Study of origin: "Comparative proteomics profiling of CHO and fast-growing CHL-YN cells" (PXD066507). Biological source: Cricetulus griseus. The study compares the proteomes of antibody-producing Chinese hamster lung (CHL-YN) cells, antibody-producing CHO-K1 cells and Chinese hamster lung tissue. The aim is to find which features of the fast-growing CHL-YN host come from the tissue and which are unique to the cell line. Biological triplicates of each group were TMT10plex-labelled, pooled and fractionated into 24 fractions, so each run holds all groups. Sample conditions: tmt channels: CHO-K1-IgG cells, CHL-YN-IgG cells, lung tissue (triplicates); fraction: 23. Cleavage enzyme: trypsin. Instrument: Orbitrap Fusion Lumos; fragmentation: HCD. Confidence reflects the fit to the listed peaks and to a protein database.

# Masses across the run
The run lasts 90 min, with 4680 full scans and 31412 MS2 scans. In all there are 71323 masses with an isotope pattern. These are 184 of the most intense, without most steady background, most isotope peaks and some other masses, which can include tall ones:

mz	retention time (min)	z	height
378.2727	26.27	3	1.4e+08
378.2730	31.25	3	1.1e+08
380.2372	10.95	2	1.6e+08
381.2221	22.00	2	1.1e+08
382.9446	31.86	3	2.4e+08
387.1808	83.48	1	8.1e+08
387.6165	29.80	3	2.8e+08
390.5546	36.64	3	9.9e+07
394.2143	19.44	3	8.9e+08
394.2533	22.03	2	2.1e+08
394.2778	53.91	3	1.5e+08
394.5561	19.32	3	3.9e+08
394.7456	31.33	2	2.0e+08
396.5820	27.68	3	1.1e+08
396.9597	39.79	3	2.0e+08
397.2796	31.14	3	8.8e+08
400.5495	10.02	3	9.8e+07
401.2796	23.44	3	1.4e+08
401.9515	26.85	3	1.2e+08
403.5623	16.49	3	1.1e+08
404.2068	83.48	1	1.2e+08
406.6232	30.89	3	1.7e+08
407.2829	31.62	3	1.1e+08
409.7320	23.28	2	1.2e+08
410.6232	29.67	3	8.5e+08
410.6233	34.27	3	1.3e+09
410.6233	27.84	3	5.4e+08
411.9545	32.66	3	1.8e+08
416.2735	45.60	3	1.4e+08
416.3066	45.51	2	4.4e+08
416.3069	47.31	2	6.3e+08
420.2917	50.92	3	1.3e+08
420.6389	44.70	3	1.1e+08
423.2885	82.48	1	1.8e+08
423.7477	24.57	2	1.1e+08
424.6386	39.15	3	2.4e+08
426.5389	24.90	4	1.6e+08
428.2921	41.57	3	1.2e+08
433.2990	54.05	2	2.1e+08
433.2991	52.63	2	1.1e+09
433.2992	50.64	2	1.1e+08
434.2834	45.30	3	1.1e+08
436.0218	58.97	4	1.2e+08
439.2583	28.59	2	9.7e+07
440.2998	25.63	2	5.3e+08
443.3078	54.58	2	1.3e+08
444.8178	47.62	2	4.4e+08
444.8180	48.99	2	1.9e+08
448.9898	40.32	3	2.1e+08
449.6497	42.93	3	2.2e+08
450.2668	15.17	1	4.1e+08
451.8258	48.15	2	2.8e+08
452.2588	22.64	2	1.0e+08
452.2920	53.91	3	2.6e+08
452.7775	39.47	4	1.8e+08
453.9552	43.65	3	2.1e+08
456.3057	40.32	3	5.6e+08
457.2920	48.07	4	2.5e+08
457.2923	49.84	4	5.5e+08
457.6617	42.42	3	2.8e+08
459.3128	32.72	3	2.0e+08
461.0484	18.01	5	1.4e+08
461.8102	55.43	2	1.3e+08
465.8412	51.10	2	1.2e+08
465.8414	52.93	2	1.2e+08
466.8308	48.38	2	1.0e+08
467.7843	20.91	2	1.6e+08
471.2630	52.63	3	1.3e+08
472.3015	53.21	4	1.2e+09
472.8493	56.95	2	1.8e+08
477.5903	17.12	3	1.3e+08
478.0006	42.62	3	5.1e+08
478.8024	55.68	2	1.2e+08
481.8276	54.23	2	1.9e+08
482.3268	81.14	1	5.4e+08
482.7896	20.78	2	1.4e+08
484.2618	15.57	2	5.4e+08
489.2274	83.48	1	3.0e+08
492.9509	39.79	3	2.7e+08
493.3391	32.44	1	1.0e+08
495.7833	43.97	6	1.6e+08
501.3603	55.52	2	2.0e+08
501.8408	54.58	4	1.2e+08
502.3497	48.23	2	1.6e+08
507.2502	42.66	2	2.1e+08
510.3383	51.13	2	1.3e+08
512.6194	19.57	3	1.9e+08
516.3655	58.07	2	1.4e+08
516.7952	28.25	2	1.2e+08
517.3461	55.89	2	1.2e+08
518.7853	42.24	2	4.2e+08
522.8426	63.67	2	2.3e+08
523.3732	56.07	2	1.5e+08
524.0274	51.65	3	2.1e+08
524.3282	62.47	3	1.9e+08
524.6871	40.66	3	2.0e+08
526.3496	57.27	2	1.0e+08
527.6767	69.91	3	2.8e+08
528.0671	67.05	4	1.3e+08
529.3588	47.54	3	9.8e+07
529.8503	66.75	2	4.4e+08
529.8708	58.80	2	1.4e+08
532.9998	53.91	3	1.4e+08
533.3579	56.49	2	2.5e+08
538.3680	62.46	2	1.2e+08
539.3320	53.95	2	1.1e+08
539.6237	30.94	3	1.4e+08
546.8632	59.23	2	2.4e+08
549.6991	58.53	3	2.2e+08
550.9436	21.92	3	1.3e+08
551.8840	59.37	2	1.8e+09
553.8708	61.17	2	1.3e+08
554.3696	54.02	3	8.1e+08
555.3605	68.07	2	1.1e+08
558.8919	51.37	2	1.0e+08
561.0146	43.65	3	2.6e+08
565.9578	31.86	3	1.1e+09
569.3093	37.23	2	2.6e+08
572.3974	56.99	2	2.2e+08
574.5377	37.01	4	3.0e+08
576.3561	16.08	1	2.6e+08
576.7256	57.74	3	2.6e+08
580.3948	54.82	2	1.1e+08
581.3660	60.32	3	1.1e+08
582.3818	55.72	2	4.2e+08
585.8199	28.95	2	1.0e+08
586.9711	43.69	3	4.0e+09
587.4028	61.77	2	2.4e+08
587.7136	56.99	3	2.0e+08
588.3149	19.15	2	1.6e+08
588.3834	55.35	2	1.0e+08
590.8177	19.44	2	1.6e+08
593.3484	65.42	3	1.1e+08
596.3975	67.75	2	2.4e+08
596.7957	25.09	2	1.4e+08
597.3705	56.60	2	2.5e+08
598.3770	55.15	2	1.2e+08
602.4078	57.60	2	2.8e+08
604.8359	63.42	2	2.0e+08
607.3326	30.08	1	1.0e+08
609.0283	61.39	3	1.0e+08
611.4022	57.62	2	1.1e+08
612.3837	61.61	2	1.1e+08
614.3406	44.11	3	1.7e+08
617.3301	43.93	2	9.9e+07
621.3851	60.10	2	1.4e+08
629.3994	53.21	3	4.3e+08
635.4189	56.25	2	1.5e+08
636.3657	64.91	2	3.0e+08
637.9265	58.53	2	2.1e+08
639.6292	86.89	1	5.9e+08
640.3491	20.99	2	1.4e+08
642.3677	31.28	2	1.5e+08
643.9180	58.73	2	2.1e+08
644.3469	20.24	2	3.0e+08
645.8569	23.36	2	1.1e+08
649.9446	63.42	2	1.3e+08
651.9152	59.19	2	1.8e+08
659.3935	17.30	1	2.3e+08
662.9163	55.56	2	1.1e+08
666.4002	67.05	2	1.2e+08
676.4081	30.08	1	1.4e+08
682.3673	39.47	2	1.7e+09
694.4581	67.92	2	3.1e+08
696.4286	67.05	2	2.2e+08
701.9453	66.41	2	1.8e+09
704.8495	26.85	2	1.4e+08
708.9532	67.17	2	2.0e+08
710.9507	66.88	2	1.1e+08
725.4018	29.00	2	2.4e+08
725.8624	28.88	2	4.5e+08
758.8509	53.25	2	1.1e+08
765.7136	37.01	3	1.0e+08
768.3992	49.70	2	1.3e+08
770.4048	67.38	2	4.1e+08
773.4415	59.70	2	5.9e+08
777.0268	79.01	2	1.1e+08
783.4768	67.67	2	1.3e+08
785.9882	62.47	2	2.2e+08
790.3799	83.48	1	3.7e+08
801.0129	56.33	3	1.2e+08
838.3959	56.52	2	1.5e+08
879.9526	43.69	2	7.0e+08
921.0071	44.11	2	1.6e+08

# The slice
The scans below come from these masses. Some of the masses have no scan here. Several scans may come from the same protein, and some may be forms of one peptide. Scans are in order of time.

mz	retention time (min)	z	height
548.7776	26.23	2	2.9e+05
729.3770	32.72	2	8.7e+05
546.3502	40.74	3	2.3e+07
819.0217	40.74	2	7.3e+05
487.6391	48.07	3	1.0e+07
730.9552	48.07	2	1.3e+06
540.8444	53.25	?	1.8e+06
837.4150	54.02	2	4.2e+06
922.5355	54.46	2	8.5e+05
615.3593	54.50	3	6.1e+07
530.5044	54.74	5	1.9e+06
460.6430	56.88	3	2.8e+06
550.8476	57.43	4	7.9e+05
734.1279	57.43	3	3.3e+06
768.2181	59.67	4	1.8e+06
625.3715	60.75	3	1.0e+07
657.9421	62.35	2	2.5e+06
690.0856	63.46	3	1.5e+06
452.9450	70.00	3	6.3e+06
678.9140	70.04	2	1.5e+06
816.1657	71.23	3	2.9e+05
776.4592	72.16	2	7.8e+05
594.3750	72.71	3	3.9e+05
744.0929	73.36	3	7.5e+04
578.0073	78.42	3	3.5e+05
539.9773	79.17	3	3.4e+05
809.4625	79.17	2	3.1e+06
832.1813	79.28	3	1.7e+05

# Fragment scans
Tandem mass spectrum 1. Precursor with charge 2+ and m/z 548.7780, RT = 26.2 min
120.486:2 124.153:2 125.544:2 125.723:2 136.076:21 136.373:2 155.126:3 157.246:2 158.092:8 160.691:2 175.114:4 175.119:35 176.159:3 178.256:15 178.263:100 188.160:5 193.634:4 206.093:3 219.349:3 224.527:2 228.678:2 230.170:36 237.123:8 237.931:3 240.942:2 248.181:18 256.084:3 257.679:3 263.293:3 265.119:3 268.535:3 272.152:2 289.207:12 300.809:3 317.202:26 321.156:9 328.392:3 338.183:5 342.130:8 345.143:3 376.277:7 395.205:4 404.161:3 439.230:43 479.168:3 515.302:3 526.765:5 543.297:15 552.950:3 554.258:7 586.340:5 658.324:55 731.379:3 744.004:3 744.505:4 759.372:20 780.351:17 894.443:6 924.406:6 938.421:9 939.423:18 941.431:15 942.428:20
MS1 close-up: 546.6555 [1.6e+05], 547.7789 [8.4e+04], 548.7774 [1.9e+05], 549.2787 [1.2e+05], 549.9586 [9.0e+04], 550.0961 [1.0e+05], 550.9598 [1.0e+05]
Leading candidate: (+229.16)-SPEDTYR
Certainty: 0.95
Matched peaks: [(136.076, "imm. Y"), (158.092, "y1-NH3"), (175.119, "y1"), (230.170, "intact tag"), (237.123, "TY-CO internal"), (265.119, "TY internal"), (289.207, "a1"), (317.202, "b1"), (321.156, "y2-NH3"), (338.183, "y2"), (342.130, "PED internal"), (439.230, "y3"), (515.302, "a3"), (543.297, "b3"), (554.258, "y4"), (658.324, "b4"), (731.379, "a5"), (759.372, "b5"), (780.351, "y6")]

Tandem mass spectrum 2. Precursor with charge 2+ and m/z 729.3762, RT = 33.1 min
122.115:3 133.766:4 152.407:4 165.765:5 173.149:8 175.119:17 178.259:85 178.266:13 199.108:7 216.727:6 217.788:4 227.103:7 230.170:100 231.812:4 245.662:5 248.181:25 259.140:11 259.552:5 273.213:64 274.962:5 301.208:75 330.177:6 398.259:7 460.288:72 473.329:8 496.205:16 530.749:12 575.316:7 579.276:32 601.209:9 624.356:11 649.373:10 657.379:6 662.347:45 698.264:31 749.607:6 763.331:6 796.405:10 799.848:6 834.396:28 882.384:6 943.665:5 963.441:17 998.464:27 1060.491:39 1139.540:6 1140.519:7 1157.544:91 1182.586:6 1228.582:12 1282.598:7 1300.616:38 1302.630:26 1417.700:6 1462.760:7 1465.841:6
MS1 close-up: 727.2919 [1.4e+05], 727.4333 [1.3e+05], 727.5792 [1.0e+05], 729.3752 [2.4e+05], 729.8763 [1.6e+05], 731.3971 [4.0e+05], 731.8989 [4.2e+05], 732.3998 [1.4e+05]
Leading candidate: (+229.16)-APPEGDSDLATR
Certainty: 0.99
Matched peaks: [(175.119, "y1"), (199.108, "PE-CO internal"), (227.103, "PE internal"), (230.170, "intact tag"), (259.140, "y2-NH3"), (273.213, "a1"), (301.208, "b1"), (330.177, "y3-NH3"), (398.259, "b2"), (460.288, "y4"), (496.205, "PPEGD internal"), (530.749, "y10++"), (575.316, "y5"), (579.276, "y11++"), (601.209, "PEGDSD internal"), (624.356, "b4"), (662.347, "y6"), (796.405, "b6"), (834.396, "y8"), (963.441, "y9"), (998.464, "b8"), (1060.491, "y10"), (1139.540, "y11-H2O"), (1140.519, "y11-NH3"), (1157.544, "y11"), (1182.586, "b10")]

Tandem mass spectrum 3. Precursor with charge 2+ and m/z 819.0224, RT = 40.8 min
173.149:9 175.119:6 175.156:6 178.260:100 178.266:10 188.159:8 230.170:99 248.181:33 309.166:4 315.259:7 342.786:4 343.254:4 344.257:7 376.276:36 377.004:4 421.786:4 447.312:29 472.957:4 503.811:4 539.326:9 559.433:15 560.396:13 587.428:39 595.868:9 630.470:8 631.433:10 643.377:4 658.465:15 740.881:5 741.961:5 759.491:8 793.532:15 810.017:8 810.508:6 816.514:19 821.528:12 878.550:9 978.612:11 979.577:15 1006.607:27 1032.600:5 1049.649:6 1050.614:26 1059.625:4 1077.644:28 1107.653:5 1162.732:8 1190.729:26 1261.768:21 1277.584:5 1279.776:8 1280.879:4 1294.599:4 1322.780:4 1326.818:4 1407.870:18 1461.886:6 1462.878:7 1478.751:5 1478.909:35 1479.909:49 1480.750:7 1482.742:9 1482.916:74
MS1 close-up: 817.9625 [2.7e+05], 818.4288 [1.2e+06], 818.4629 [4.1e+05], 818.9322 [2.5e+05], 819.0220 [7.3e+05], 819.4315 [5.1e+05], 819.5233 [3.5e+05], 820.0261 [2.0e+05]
Leading candidate: (+229.16)-K(+229.16)AYGQALAK(+229.16)
Certainty: 0.99
Matched peaks: [(230.170, "intact tag"), (376.276, "y1"), (447.312, "y2"), (503.811, "b5++"), (539.326, "b6++"), (559.433, "a1"), (560.396, "y3"), (587.428, "b1"), (595.868, "b7++"), (630.470, "a2"), (631.433, "y4"), (658.465, "b2"), (759.491, "y5"), (793.532, "a3"), (810.017, "parent-H2O++"), (810.508, "parent-NH3++"), (816.514, "y6"), (821.528, "b3"), (878.550, "b4"), (978.612, "a5"), (979.577, "y7"), (1006.607, "b5"), (1049.649, "a6"), (1050.614, "y8"), (1059.625, "b6-H2O"), (1077.644, "b6"), (1162.732, "a7"), (1190.729, "b7"), (1261.768, "b8")]

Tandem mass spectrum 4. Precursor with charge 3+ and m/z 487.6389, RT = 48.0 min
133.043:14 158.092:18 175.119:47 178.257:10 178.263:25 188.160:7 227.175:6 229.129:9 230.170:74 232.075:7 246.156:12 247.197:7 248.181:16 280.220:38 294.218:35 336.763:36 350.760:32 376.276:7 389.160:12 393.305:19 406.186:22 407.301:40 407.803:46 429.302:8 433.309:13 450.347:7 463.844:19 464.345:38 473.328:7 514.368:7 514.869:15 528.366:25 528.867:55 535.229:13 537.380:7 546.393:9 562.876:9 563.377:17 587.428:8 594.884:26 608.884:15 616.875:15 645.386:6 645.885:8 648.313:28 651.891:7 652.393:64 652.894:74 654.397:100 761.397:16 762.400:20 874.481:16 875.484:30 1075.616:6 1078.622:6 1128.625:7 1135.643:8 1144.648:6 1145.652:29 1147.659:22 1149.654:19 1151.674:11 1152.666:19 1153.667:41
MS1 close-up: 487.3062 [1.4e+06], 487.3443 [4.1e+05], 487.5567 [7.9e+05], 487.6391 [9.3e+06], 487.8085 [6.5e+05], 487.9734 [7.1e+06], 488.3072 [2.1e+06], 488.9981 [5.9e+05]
Leading candidate: (+229.16)-K(+229.16)LILEC(+57.02)AR
Certainty: 0.99
Matched peaks: [(133.043, "imm. C(cam)"), (158.092, "y1-NH3"), (175.119, "y1"), (229.129, "y2-NH3"), (230.170, "intact tag"), (246.156, "y2"), (294.218, "b1++"), (350.760, "b2++"), (389.160, "y3-NH3"), (406.186, "y3"), (407.301, "b3++"), (463.844, "b4++"), (528.366, "b5++"), (535.229, "y4"), (587.428, "b1"), (648.313, "y5"), (761.397, "y6"), (874.481, "y7")]

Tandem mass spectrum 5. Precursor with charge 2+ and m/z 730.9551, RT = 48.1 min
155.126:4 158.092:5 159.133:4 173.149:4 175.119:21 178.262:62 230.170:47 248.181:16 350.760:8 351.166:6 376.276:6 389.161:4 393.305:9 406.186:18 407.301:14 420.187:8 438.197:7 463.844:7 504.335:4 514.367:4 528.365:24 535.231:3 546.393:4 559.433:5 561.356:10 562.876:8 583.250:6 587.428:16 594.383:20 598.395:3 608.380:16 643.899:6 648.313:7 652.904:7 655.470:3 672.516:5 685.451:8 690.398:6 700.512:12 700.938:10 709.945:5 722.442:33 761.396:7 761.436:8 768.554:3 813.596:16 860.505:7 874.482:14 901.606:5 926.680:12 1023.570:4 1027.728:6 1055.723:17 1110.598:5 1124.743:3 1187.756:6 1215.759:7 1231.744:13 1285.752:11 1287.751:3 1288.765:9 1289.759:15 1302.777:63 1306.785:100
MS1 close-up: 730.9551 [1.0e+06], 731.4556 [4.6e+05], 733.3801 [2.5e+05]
The same neutral mass as scan 4, at another charge and at about the same time. Recurring here: scan 4's b4++, b5++, y1, y3, y4, y5, y6 and y7.
Leading candidate: (+229.16)-K(+229.16)LILEC(+57.02)AR
Certainty: 0.99
Matched peaks: [(158.092, "y1-NH3"), (175.119, "y1"), (230.170, "intact tag"), (389.161, "y3-NH3"), (406.186, "y3"), (463.844, "b4++"), (528.365, "b5++"), (535.231, "y4"), (559.433, "a1"), (587.428, "b1"), (608.380, "b6++"), (643.899, "b7++"), (648.313, "y5"), (672.516, "a2"), (700.512, "b2"), (722.442, "parent-NH3++"), (761.396, "y6"), (813.596, "b3"), (874.482, "y7"), (926.680, "b4"), (1027.728, "a5"), (1055.723, "b5"), (1187.756, "a6"), (1215.759, "b6")]

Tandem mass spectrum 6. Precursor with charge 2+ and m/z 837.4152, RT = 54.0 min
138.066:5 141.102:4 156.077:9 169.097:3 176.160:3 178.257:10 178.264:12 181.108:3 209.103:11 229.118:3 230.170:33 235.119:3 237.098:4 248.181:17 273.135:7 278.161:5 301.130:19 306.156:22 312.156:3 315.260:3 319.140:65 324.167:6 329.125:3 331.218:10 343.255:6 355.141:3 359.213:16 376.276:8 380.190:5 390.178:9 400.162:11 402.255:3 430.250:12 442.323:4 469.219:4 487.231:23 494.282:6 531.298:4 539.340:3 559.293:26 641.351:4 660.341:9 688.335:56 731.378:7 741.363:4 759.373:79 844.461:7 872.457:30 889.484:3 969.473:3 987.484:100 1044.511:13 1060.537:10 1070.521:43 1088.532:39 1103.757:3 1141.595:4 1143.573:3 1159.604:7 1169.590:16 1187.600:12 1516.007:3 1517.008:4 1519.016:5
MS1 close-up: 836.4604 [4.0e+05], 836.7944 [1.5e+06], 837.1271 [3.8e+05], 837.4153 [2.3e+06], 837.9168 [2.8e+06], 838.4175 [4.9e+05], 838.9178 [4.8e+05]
Leading candidate: (+229.16)-EAEEALDTVPAHY
Certainty: 0.99
Matched peaks: [(141.102, "PA-CO internal"), (169.097, "PA internal"), (181.108, "AH-CO internal"), (209.103, "AH internal"), (229.118, "LD internal"), (230.170, "intact tag"), (301.130, "y2-H2O"), (306.156, "PAH internal"), (319.140, "y2"), (331.218, "a1"), (359.213, "b1"), (390.178, "y3"), (402.255, "a2"), (430.250, "b2"), (469.219, "y4-H2O"), (487.231, "y4"), (531.298, "a3"), (559.293, "b3"), (660.341, "a4"), (688.335, "b4"), (731.378, "a5"), (741.363, "b5-H2O"), (759.373, "b5"), (844.461, "a6"), (872.457, "b6"), (969.473, "b7-H2O"), (987.484, "b7"), (1060.537, "a8"), (1070.521, "b8-H2O"), (1088.532, "b8"), (1159.604, "a9"), (1169.590, "b9-H2O"), (1187.600, "b9")]

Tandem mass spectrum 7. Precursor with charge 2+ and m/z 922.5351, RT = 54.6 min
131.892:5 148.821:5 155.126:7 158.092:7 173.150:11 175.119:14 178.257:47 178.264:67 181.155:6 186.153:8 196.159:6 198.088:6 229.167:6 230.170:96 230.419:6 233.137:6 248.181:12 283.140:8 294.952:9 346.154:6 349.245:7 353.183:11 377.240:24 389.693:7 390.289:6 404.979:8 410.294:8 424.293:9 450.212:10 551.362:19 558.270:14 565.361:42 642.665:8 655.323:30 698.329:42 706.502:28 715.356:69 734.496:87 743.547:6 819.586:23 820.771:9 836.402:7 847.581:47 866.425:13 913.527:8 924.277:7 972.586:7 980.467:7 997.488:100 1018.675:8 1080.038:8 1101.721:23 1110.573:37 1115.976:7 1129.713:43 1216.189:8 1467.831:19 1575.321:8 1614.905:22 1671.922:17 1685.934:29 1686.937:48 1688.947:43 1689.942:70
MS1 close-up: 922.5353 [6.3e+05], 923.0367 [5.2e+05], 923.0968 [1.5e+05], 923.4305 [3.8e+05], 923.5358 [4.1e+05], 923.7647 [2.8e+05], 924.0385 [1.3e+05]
Leading candidate: (+229.16)-FK(+229.16)LPGQPPASMGR
Certainty: 0.99
Matched peaks: [(158.092, "y1-NH3"), (175.119, "y1"), (230.170, "intact tag"), (283.140, "PGQ internal"), (346.154, "y3-NH3"), (349.245, "a1"), (353.183, "PPAS internal"), (377.240, "b1"), (450.212, "y4"), (565.361, "b6++"), (698.329, "y7-NH3"), (706.502, "a2"), (715.356, "y7"), (734.496, "b2"), (819.586, "a3"), (847.581, "b3"), (913.527, "parent-H2O++"), (980.467, "y10-NH3"), (997.488, "y10"), (1101.721, "a6"), (1110.573, "y11"), (1129.713, "b6"), (1467.831, "y12")]

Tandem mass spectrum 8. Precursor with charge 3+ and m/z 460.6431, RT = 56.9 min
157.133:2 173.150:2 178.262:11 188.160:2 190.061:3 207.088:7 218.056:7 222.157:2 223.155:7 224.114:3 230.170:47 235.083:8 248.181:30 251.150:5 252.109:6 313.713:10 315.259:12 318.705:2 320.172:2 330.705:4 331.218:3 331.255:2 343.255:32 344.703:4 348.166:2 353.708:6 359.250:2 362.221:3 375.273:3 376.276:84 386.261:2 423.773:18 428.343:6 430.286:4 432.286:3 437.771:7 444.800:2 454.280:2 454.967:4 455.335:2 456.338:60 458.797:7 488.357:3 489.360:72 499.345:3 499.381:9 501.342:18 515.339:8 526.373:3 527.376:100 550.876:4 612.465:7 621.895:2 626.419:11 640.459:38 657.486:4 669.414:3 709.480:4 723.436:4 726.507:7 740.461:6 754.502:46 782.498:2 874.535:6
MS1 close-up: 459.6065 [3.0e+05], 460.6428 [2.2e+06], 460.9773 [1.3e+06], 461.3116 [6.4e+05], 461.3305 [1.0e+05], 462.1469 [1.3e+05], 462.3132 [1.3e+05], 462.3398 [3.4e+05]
Leading candidate: (+229.16)-LLAINHLK(+229.16)
Certainty: 0.99
Matched peaks: [(223.155, "HL-CO internal"), (224.114, "NH-CO internal"), (230.170, "intact tag"), (251.150, "HL internal"), (252.109, "NH internal"), (313.713, "y3++"), (315.259, "a1"), (343.255, "b1"), (359.250, "y1-NH3"), (362.221, "y4-NH3++"), (376.276, "y1"), (428.343, "a2"), (437.771, "b6-NH3++"), (454.280, "y6-NH3++"), (454.967, "parent-NH3+++"), (456.338, "b2"), (489.360, "y2"), (499.381, "a3"), (527.376, "b3"), (612.465, "a4"), (626.419, "y3"), (640.459, "b4"), (723.436, "y4-NH3"), (726.507, "a5"), (740.461, "y4"), (754.502, "b5"), (874.535, "b6-NH3")]

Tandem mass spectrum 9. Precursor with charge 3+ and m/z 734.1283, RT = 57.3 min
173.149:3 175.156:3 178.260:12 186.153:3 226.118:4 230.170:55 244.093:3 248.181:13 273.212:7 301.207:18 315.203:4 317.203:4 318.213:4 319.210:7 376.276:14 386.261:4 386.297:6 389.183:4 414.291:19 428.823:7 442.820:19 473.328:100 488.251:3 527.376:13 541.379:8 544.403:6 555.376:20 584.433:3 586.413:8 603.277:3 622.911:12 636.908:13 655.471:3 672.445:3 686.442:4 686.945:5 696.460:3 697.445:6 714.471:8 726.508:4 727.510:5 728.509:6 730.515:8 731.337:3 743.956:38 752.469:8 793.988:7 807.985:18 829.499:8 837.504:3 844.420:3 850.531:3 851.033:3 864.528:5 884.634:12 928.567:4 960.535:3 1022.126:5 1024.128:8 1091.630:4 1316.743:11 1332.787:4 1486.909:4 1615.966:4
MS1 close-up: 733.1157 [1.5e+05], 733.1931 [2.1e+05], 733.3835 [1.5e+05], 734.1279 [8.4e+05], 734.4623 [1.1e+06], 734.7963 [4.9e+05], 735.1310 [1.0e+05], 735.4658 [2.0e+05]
Leading candidate: (+229.16)-AIIK(+229.16)PQYVDQIPK(+229.16)
Certainty: 0.99
Matched peaks: [(226.118, "PQ internal"), (230.170, "intact tag"), (244.093, "DQ internal"), (273.212, "a1"), (301.207, "b1"), (376.276, "y1"), (386.297, "a2"), (389.183, "PQY internal"), (414.291, "b2"), (442.820, "b4++"), (473.328, "y2"), (488.251, "PQYV internal"), (527.376, "b3"), (555.376, "b6++"), (584.433, "IIK(+229.16) internal"), (586.413, "y3"), (603.277, "PQYVD internal"), (636.908, "b7++"), (686.442, "b8++"), (686.945, "b8++ isotope"), (696.460, "y4-H2O"), (697.445, "y4-NH3"), (714.471, "y4"), (731.337, "PQYVDQ internal"), (743.956, "b9++"), (807.985, "b10++"), (829.499, "y5"), (837.504, "y10++"), (864.528, "b11++"), (884.634, "b4"), (928.567, "y6"), (1091.630, "y7"), (1316.743, "y9"), (1486.909, "b9")]

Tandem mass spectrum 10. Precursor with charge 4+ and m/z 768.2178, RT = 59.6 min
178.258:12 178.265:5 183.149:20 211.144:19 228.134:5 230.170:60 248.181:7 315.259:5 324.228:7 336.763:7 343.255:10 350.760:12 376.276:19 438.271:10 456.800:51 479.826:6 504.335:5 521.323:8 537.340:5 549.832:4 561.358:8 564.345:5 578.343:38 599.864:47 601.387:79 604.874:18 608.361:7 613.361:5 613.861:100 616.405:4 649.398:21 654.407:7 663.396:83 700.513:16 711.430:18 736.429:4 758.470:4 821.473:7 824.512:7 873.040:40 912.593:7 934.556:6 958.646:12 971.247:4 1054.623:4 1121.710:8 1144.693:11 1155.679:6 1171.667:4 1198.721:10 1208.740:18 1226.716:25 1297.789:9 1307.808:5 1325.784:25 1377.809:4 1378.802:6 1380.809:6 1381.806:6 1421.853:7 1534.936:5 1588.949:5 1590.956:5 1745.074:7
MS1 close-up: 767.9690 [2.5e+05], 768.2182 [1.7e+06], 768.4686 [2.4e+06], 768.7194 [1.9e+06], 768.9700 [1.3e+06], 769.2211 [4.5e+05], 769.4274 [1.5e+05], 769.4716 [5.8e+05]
Leading candidate: (+229.16)-LK(+229.16)PDEGGAVPILNVSYK(+229.16)PQK(+229.16)
Certainty: 0.99
Matched peaks: [(183.149, "PI-CO internal"), (211.144, "PI internal"), (228.134, "LN internal"), (230.170, "intact tag"), (315.259, "a1"), (324.228, "PIL internal"), (343.255, "b1"), (350.760, "b2++"), (376.276, "y1"), (438.271, "PILN internal"), (456.800, "b4++"), (479.826, "y4++"), (504.335, "y2"), (521.323, "b5++"), (537.340, "PILNV internal"), (549.832, "b6++"), (561.358, "y5++"), (578.343, "b7++"), (601.387, "y3"), (604.874, "y6++"), (608.361, "SYK(+229.16) internal"), (613.861, "b8++"), (654.407, "y7++"), (663.396, "b9++"), (700.513, "b2"), (711.430, "y8++"), (824.512, "y10++"), (873.040, "y11++"), (912.593, "b4"), (958.646, "y4"), (1121.710, "y5"), (1155.679, "b7"), (1198.721, "a8"), (1208.740, "y6"), (1226.716, "b8"), (1297.789, "a9"), (1307.808, "y7"), (1325.784, "b9"), (1421.853, "y8"), (1534.936, "y9"), (1745.074, "y11")]

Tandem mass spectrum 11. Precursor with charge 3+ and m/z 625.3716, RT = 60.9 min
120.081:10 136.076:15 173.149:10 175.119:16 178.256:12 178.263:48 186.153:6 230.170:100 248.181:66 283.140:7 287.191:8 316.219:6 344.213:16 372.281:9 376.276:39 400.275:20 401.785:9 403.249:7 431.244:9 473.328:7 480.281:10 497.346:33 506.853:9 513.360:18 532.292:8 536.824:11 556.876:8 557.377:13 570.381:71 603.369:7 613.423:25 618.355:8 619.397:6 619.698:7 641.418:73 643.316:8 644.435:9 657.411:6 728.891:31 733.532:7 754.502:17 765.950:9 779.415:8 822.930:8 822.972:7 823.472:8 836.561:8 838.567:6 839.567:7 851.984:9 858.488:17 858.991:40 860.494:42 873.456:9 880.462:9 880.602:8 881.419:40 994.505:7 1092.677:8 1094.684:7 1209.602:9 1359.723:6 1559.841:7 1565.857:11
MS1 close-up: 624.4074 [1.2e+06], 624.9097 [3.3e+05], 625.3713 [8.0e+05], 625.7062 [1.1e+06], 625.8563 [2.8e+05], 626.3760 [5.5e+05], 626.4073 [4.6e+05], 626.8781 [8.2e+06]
Leading candidate: (+229.16)-NSTFSDIFK(+229.16)K(+229.16)
Certainty: 0.99
Matched peaks: [(120.081, "imm. F"), (230.170, "intact tag"), (316.219, "a1"), (344.213, "b1"), (376.276, "y1"), (403.249, "a2"), (431.244, "b2"), (497.346, "y4++"), (532.292, "b3"), (619.698, "parent-NH3+++"), (733.532, "y2"), (765.950, "y9++"), (880.602, "y3"), (881.419, "b6"), (994.505, "b7")]

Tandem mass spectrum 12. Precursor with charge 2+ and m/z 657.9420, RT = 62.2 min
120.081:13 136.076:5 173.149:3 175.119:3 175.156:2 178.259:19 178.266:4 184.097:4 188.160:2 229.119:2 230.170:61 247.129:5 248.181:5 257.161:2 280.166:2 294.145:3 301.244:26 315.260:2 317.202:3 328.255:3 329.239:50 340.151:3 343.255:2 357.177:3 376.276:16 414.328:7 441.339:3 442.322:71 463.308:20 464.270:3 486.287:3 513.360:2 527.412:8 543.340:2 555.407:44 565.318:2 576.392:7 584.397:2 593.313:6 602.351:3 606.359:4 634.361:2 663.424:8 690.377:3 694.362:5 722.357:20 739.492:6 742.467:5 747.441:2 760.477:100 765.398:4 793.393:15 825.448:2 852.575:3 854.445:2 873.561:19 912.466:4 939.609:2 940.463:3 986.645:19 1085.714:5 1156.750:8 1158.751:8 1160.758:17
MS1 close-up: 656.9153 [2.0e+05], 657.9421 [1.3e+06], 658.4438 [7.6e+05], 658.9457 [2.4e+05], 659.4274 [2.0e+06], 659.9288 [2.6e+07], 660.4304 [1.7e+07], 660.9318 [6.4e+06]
Leading candidate: (+229.16)-VLLPSISK(+229.16)
Certainty: 0.99
Matched peaks: [(230.170, "intact tag"), (301.244, "a1"), (329.239, "b1"), (376.276, "y1"), (414.328, "a2"), (442.322, "b2"), (463.308, "y2"), (527.412, "a3"), (555.407, "b3"), (576.392, "y3"), (663.424, "y4"), (739.492, "b5"), (742.467, "y5-H2O"), (760.477, "y5"), (852.575, "b6"), (873.561, "y6"), (939.609, "b7"), (986.645, "y7")]

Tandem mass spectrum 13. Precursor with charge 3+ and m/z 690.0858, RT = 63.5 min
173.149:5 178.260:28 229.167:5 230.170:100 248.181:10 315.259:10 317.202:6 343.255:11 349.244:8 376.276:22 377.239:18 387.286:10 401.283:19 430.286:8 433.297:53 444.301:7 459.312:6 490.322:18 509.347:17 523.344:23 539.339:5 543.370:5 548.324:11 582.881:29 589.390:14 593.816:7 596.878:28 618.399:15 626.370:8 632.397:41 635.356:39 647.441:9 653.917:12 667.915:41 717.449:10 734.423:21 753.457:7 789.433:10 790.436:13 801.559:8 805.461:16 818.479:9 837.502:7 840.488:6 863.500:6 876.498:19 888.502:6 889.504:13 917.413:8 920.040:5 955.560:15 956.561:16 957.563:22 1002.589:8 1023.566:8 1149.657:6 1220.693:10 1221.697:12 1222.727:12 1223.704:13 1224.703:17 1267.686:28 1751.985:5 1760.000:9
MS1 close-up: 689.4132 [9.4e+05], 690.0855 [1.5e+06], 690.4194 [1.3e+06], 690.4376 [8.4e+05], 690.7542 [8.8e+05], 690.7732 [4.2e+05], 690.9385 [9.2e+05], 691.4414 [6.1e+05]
Leading candidate: (+229.16)-ITK(+229.16)PFFAAVSDGK(+229.16)
Certainty: 0.99
Matched peaks: [(230.170, "intact tag"), (315.259, "a1"), (343.255, "b1"), (376.276, "y1"), (401.283, "b3++"), (433.297, "y2"), (444.301, "b2"), (459.312, "TK(+229.16) internal"), (523.344, "b5++"), (548.324, "y3"), (596.878, "b6++"), (632.397, "b7++"), (635.356, "y4"), (667.915, "b8++"), (717.449, "b9++"), (734.423, "y5"), (801.559, "b3"), (805.461, "y6"), (818.479, "b11++"), (863.500, "y12++"), (876.498, "y7"), (1023.566, "y8"), (1267.686, "y10")]

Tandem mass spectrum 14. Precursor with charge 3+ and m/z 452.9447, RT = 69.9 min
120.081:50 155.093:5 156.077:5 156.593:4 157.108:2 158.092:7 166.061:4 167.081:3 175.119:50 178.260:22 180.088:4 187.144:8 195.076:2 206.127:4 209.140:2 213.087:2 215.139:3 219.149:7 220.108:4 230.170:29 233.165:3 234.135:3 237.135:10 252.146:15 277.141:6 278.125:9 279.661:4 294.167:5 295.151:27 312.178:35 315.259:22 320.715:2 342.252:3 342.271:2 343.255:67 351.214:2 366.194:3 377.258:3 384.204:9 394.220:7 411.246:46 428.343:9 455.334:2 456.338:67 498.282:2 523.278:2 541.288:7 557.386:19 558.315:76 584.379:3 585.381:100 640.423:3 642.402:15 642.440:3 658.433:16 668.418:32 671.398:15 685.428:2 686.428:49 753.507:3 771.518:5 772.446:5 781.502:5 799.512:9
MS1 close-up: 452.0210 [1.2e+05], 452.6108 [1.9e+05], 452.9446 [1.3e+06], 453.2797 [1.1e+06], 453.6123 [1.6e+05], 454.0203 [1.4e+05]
Leading candidate: (+229.16)-LLETLFVHR
Certainty: 0.99
Matched peaks: [(120.081, "imm. F"), (156.593, "y2++"), (157.108, "y1-H2O"), (158.092, "y1-NH3"), (175.119, "y1"), (187.144, "TL-CO internal"), (206.127, "y3++"), (209.140, "VH-CO internal"), (215.139, "TL internal"), (230.170, "intact tag"), (237.135, "VH internal"), (279.661, "y4++"), (294.167, "y2-H2O"), (295.151, "y2-NH3"), (312.178, "y2"), (315.259, "a1"), (343.255, "b1"), (384.204, "FVH internal"), (394.220, "y3-NH3"), (411.246, "y3"), (428.343, "a2"), (456.338, "b2"), (541.288, "y4-NH3"), (557.386, "a3"), (558.315, "y4"), (585.381, "b3"), (658.433, "a4"), (668.418, "b4-H2O"), (671.398, "y5"), (686.428, "b4"), (771.518, "a5"), (772.446, "y6"), (781.502, "b5-H2O"), (799.512, "b5")]

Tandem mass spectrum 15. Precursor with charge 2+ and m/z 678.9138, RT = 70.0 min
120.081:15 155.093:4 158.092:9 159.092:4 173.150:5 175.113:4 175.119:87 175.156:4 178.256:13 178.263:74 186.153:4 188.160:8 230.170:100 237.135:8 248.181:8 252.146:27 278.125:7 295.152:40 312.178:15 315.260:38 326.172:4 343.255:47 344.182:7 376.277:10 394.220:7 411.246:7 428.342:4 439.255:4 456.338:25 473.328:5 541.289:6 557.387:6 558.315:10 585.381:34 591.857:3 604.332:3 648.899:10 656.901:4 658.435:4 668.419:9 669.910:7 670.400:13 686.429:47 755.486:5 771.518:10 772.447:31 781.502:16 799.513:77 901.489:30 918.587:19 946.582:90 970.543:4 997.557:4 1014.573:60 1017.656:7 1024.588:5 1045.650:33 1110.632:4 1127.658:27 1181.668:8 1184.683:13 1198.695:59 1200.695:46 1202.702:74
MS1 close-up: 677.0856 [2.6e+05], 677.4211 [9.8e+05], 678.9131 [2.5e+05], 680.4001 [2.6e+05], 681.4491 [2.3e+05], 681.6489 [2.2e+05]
The same neutral mass as scan 14, in a different charge state and at about the same time. Shared peaks include that scan's b3, b4, b5, y1, y2, y3, y4 and y6.
Leading candidate: (+229.16)-LLETLFVHR
Certainty: 0.99
Matched peaks: [(120.081, "imm. F"), (158.092, "y1-NH3"), (175.119, "y1"), (230.170, "intact tag"), (237.135, "VH internal"), (295.152, "y2-NH3"), (312.178, "y2"), (315.260, "a1"), (326.172, "LET-H2O internal"), (343.255, "b1"), (344.182, "LET internal"), (394.220, "y3-NH3"), (411.246, "y3"), (428.342, "a2"), (456.338, "b2"), (541.289, "y4-NH3"), (557.387, "a3"), (558.315, "y4"), (585.381, "b3"), (591.857, "b8++"), (658.435, "a4"), (668.419, "b4-H2O"), (669.910, "parent-H2O++"), (670.400, "parent-NH3++"), (686.429, "b4"), (771.518, "a5"), (772.447, "y6"), (781.502, "b5-H2O"), (799.513, "b5"), (901.489, "y7"), (918.587, "a6"), (946.582, "b6"), (1014.573, "y8"), (1017.656, "a7"), (1045.650, "b7")]

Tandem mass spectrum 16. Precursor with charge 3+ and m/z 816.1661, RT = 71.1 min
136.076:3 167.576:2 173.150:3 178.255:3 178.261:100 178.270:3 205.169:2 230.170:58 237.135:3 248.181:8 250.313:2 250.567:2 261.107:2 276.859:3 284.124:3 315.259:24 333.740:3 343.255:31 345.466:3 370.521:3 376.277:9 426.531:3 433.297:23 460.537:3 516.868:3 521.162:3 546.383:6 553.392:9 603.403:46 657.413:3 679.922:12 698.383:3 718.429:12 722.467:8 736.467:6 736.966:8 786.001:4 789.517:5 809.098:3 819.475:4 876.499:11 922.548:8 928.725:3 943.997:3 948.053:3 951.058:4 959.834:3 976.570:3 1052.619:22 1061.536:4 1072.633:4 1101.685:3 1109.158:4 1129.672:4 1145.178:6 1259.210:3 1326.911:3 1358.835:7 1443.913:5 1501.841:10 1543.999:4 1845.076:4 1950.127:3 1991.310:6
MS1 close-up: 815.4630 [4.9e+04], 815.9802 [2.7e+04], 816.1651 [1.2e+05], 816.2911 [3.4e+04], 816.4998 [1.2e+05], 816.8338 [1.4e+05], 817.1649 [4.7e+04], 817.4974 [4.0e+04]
Leading candidate: (+229.16)-LPIPRPGEVLGLVGTN(+0.98)GIGK(+229.16)
Certainty: 0.99
Matched peaks: [(230.170, "intact tag"), (284.124, "PGE internal"), (315.259, "a1"), (343.255, "b1"), (376.277, "y1"), (433.297, "y2"), (546.383, "y3"), (553.392, "b3"), (603.403, "y4"), (679.922, "b11++"), (718.429, "y5"), (736.467, "b12++"), (736.966, "b12++ isotope"), (786.001, "b13++"), (789.517, "b5-NH3"), (819.475, "y6"), (876.499, "y7"), (922.548, "b16++"), (951.058, "b17++"), (1052.619, "y19++"), (1072.633, "b8-NH3"), (1358.835, "b11")]

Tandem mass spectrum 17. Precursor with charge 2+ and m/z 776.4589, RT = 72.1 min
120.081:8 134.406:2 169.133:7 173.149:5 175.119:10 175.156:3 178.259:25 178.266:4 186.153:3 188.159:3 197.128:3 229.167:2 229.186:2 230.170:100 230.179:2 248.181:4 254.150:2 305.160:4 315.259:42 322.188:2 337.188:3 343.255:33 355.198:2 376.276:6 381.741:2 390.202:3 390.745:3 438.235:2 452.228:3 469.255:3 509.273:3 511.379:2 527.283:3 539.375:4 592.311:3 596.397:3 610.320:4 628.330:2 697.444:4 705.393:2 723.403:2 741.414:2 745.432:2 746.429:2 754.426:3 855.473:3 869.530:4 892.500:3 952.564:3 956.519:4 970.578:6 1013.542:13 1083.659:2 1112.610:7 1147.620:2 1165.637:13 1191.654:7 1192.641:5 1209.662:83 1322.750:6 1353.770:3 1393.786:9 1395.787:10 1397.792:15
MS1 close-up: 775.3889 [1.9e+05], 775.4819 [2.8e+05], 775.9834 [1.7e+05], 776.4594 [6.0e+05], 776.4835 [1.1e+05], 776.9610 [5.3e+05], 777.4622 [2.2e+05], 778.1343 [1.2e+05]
Leading candidate: (+229.16)-LPVGTTATLFFR
Certainty: 0.99
Matched peaks: [(120.081, "imm. F"), (169.133, "PV-CO internal"), (175.119, "y1"), (197.128, "PV internal"), (230.170, "intact tag"), (254.150, "PVG internal"), (305.160, "y2-NH3"), (315.259, "a1"), (322.188, "y2"), (343.255, "b1"), (355.198, "PVGT internal"), (452.228, "y3-NH3"), (469.255, "y3"), (509.273, "TLFF internal"), (511.379, "a3"), (527.283, "PVGTTA internal"), (539.375, "b3"), (596.397, "b4"), (697.444, "b5"), (754.426, "y6"), (855.473, "y7"), (869.530, "b7"), (952.564, "b8-H2O"), (956.519, "y8"), (970.578, "b8"), (1013.542, "y9"), (1083.659, "b9"), (1112.610, "y10"), (1191.654, "y11-H2O"), (1192.641, "y11-NH3"), (1209.662, "y11")]

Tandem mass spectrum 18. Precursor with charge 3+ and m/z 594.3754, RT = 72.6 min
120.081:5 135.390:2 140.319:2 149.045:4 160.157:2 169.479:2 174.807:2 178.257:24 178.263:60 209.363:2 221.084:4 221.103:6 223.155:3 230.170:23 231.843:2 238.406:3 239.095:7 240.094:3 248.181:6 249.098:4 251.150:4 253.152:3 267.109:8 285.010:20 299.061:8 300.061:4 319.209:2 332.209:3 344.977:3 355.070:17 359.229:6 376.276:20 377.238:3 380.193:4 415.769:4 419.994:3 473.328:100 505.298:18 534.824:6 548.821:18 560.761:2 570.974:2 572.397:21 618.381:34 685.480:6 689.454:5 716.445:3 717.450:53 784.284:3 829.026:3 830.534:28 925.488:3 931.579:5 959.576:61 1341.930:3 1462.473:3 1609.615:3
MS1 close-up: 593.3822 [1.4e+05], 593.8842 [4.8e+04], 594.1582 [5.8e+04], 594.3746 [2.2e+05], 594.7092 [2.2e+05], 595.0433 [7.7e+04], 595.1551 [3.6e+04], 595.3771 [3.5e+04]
Leading candidate: (+229.16)-FQLVIEHLVPK(+229.16)
Certainty: 0.99
Matched peaks: [(120.081, "imm. F"), (223.155, "HL-CO internal"), (230.170, "intact tag"), (249.098, "EH-H2O internal"), (251.150, "HL internal"), (267.109, "EH internal"), (376.276, "y1"), (377.238, "b1"), (380.193, "IEH internal"), (473.328, "y2"), (505.298, "b2"), (548.821, "b7++"), (572.397, "y3"), (618.381, "b3"), (685.480, "y4"), (689.454, "a4"), (717.450, "b4"), (830.534, "b5"), (931.579, "a6"), (959.576, "b6")]

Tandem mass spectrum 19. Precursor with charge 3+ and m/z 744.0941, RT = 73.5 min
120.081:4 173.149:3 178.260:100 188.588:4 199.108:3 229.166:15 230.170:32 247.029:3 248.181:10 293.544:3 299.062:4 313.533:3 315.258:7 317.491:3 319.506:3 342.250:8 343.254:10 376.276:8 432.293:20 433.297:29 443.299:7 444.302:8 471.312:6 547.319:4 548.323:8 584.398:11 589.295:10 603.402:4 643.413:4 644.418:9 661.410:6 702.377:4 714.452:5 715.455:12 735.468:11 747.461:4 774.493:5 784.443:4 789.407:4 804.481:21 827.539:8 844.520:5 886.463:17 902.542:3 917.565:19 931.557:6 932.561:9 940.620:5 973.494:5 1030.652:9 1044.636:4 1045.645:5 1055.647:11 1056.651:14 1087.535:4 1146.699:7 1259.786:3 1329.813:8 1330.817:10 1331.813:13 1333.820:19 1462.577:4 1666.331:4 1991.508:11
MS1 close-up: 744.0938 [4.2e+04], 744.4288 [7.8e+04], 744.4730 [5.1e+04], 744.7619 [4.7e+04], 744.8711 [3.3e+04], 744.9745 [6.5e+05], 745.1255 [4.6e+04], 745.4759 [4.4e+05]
Leading candidate: (+229.16)-QIIYGLLLNSPSLPESTR
Certainty: 0.95
Matched peaks: [(230.170, "intact tag"), (471.312, "b2"), (584.398, "b3"), (589.295, "y5"), (702.377, "y6"), (747.461, "b4"), (789.407, "y7"), (804.481, "b5"), (886.463, "y8"), (917.565, "b6"), (973.494, "y9"), (1030.652, "b7"), (1087.535, "y10")]
Likely also present: (+229.16)-LTLSALLDGK(+229.16), 2+, precursor 744.97. Ions: y1 376.276, y2 433.297, b2 444.302, y3 548.323, b4 644.418, y4 661.410, b5 715.455, y5 774.493, y7 932.561, y8 1045.645, b8 1056.651, y9 1146.699

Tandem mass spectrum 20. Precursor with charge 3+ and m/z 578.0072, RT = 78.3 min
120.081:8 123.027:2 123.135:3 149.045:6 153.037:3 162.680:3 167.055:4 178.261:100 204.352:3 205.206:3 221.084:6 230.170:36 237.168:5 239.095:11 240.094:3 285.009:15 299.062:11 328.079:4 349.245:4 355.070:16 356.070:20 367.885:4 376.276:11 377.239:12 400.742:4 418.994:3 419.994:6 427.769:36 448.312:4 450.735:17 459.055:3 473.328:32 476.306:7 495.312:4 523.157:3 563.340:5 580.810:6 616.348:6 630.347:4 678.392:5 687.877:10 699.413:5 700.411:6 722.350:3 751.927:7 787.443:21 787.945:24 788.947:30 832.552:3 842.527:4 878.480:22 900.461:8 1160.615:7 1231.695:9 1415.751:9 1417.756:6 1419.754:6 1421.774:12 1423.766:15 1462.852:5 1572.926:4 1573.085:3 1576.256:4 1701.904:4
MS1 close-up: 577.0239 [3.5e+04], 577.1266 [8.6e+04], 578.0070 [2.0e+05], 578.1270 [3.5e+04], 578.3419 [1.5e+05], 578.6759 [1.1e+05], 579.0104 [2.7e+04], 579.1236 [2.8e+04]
Leading candidate: (+229.16)-FVSISDLFVPK(+229.16) with a sodium ion in place of a proton (+21.982 Da) (unlocalised)
Certainty: 0.90
Matched peaks: [(120.081, "imm. F"), (230.170, "intact tag"), (237.168, "y2++"), (349.245, "a1"), (376.276, "y1"), (377.239, "b1"), (448.312, "a2"), (473.328, "y2"), (476.306, "b2"), (563.340, "b3"), (678.392, "y10++"), (832.552, "y5"), (900.461, "b6"), (1160.615, "b8")]

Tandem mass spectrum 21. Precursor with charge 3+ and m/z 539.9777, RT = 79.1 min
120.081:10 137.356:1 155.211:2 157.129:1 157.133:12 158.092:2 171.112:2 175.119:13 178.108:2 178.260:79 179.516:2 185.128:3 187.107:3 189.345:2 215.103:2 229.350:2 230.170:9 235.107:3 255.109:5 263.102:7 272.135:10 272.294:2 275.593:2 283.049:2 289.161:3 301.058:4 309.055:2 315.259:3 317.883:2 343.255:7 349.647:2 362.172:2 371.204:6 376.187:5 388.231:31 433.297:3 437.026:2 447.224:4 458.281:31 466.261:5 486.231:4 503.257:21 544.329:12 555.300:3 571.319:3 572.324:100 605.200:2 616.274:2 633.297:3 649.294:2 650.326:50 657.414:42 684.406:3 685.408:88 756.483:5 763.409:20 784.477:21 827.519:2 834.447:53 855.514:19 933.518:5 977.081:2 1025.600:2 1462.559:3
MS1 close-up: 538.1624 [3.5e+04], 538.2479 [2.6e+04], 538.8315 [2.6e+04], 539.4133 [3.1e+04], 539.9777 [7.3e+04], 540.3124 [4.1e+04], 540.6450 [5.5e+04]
Leading candidate: (+229.16)-LDNLVAIFDVNR
Certainty: 0.99
Matched peaks: [(120.081, "imm. F"), (157.133, "AI-CO internal"), (158.092, "y1-NH3"), (171.112, "VA internal"), (175.119, "y1"), (185.128, "AI internal"), (187.107, "DV-CO internal"), (215.103, "DV internal"), (230.170, "intact tag"), (235.107, "FD-CO internal"), (263.102, "FD internal"), (272.135, "y2-NH3"), (289.161, "y2"), (315.259, "a1"), (343.255, "b1"), (362.172, "FDV internal"), (371.204, "y3-NH3"), (376.187, "IFD internal"), (388.231, "y3"), (447.224, "AIFD internal"), (458.281, "b2"), (486.231, "y4-NH3"), (503.257, "y4"), (544.329, "a3"), (555.300, "b3-NH3"), (572.324, "b3"), (633.297, "y5-NH3"), (650.326, "y5"), (657.414, "a4"), (685.408, "b4"), (756.483, "a5"), (763.409, "y6"), (784.477, "b5"), (827.519, "a6"), (834.447, "y7"), (855.514, "b6"), (933.518, "y8")]

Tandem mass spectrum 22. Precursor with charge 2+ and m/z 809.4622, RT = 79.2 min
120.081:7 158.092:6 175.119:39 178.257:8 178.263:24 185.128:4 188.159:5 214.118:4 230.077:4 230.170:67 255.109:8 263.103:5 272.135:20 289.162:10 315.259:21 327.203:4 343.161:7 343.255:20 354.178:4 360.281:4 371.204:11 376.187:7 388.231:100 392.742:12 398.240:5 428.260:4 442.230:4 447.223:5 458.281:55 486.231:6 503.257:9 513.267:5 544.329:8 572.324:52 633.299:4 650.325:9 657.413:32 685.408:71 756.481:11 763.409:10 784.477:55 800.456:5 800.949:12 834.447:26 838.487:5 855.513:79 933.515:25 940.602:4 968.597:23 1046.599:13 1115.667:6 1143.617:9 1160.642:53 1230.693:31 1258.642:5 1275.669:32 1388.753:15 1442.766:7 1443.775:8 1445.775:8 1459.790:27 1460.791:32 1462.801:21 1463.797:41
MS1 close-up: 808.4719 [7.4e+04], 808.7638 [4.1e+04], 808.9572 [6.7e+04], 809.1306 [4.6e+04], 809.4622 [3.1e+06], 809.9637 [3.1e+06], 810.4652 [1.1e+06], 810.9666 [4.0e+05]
Same neutral mass as scan 21, in a different charge state and at about the same time. Shared peaks include scan 21's y1, y2, y3, y4, y5, y6, y7 and y8.
Leading candidate: (+229.16)-LDNLVAIFDVNR
Certainty: 0.99
Matched peaks: [(120.081, "imm. F"), (158.092, "y1-NH3"), (175.119, "y1"), (185.128, "AI internal"), (214.118, "VN internal"), (230.077, "DN internal"), (230.170, "intact tag"), (263.103, "FD internal"), (272.135, "y2-NH3"), (289.162, "y2"), (315.259, "a1"), (327.203, "NLV internal"), (343.161, "DNL internal"), (343.255, "b1"), (371.204, "y3-NH3"), (376.187, "IFD internal"), (388.231, "y3"), (398.240, "NLVA internal"), (442.230, "DNLV internal"), (447.223, "AIFD internal"), (458.281, "b2"), (486.231, "y4-NH3"), (503.257, "y4"), (544.329, "a3"), (572.324, "b3"), (633.299, "y5-NH3"), (650.325, "y5"), (657.413, "a4"), (685.408, "b4"), (756.481, "a5"), (763.409, "y6"), (784.477, "b5"), (800.456, "parent-H2O++"), (800.949, "parent-NH3++"), (834.447, "y7"), (838.487, "b6-NH3"), (855.513, "b6"), (933.515, "y8"), (940.602, "a7"), (968.597, "b7"), (1046.599, "y9"), (1115.667, "b8"), (1143.617, "y10-NH3"), (1160.642, "y10"), (1230.693, "b9"), (1258.642, "y11-NH3"), (1275.669, "y11")]

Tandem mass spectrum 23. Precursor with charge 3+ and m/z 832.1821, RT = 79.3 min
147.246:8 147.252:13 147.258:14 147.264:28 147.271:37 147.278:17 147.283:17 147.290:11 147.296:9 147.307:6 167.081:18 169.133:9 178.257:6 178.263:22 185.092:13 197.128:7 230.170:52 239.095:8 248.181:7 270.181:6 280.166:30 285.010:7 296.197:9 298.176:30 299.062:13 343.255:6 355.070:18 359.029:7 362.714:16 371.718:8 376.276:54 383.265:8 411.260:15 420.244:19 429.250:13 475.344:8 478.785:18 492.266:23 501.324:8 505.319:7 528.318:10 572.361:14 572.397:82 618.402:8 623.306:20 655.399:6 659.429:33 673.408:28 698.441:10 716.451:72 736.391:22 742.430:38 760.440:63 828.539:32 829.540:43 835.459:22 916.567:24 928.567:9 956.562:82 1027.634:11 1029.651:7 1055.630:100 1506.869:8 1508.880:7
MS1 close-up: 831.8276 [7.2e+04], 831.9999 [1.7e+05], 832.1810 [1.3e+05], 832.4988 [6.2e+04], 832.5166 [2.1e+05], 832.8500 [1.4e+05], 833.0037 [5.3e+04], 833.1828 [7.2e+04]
Leading candidate: (+229.16)-LASATSPVVPSLLLSLGSPVK(+229.16)
Certainty: 0.99
Matched peaks: [(167.081, "SP-H2O internal"), (169.133, "PV-CO internal"), (185.092, "SP internal"), (197.128, "PV internal"), (230.170, "intact tag"), (280.166, "PSL-H2O internal"), (296.197, "PVV internal"), (298.176, "PSL internal"), (343.255, "b1"), (376.276, "y1"), (411.260, "PSLL internal"), (475.344, "y2"), (501.324, "b3"), (572.361, "b4"), (572.397, "y3"), (655.399, "b5-H2O"), (659.429, "y4"), (673.408, "b5"), (698.441, "y5-H2O"), (716.451, "y5"), (742.430, "b6-H2O"), (760.440, "b6"), (829.540, "y6"), (916.567, "y7"), (928.567, "a8"), (956.562, "b8"), (1027.634, "a9"), (1029.651, "y8"), (1055.630, "b9")]

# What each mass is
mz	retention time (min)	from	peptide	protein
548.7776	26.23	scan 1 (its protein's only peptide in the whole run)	(+229.16)-SPEDTYR	Katnip (rests on one peptide)
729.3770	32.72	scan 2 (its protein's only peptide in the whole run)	(+229.16)-APPEGDSDLATR	Nbeal2 (rests on one peptide)
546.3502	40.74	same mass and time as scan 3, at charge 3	(+229.16)-K(+229.16)AYGQALAK(+229.16)	Tkt
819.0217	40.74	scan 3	(+229.16)-K(+229.16)AYGQALAK(+229.16)	Tkt
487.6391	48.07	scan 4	(+229.16)-K(+229.16)LILEC(+57.02)AR	Tkt
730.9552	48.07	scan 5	(+229.16)-K(+229.16)LILEC(+57.02)AR	Tkt
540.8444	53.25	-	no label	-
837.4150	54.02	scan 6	(+229.16)-EAEEALDTVPAHY	6-phosphofructo-2-kinase/fructose-2, 6-biphosphatase 1-like isoform 2 (A0A061HY48)
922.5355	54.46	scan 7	(+229.16)-FK(+229.16)LPGQPPASMGR	Gdi2
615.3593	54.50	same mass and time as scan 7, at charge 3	(+229.16)-FK(+229.16)LPGQPPASMGR	Gdi2
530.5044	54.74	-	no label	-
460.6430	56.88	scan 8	(+229.16)-LLAINHLK(+229.16)	Heatr1
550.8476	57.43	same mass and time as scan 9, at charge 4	(+229.16)-AIIK(+229.16)PQYVDQIPK(+229.16)	ATP-binding cassette sub-family E member 1 (A0A061I9K1)
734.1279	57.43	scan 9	(+229.16)-AIIK(+229.16)PQYVDQIPK(+229.16)	ATP-binding cassette sub-family E member 1 (A0A061I9K1)
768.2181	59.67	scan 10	(+229.16)-LK(+229.16)PDEGGAVPILNVSYK(+229.16)PQK(+229.16)	ATP-binding cassette sub-family E member 1 (A0A061I9K1)
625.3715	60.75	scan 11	(+229.16)-NSTFSDIFK(+229.16)K(+229.16)	Tkt
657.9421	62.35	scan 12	(+229.16)-VLLPSISK(+229.16)	Heatr1
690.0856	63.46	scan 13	(+229.16)-ITK(+229.16)PFFAAVSDGK(+229.16)	Heatr1
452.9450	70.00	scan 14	(+229.16)-LLETLFVHR	Tecr
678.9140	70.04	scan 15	(+229.16)-LLETLFVHR	Tecr
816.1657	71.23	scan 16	(+229.16)-LPIPRPGEVLGLVGTN(+0.98)GIGK(+229.16)	ATP-binding cassette sub-family E member 1 (A0A061I9K1)
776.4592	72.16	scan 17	(+229.16)-LPVGTTATLFFR	Tecr
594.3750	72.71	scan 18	(+229.16)-FQLVIEHLVPK(+229.16)	Heatr1
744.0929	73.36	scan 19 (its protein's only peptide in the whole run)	(+229.16)-QIIYGLLLNSPSLPESTR	Aste1 (rests on one peptide)
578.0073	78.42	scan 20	(+229.16)-FVSISDLFVPK(+229.16) with a sodium ion in place of a proton (+21.982 Da); the site is not settled	Gdi2
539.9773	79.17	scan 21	(+229.16)-LDNLVAIFDVNR	Tkt
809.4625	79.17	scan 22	(+229.16)-LDNLVAIFDVNR	Tkt
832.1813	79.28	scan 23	(+229.16)-LASATSPVVPSLLLSLGSPVK(+229.16)	Heatr1

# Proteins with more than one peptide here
- Scans 3, 4, 5, 11, 21 and 22: 4 peptides of Transketolase (Tkt, G3GUU5). These scans cover residues 175-186, 319-327, 344-353 and 543-550 of its 623 residues.
- Scans 7 and 20: 2 peptides of Rab GDP dissociation inhibitor (Gdi2, G3GR73). These scans cover residues 56-68 and 380-390 of its 445 residues.
- Scans 8, 12, 13, 18 and 23: 5 peptides of HEAT repeat-containing protein 1 (Heatr1, A0A8C2MP98). These scans cover residues 496-503, 912-932, 952-962, 1110-1122 and 1820-1827 of its 2143 residues.
- Scans 9, 10 and 16: 3 peptides of ATP-binding cassette sub-family E member 1 (H671_3g9711, A0A061I9K1). These scans cover residues 152-171, 221-233 and 451-470 of its 654 residues.
- Scans 14, 15 and 17: 2 peptides of Very-long-chain enoyl-CoA reductase (Tecr, A0A8C2MCF6). These scans cover residues 68-79 and 142-150 of its 308 residues.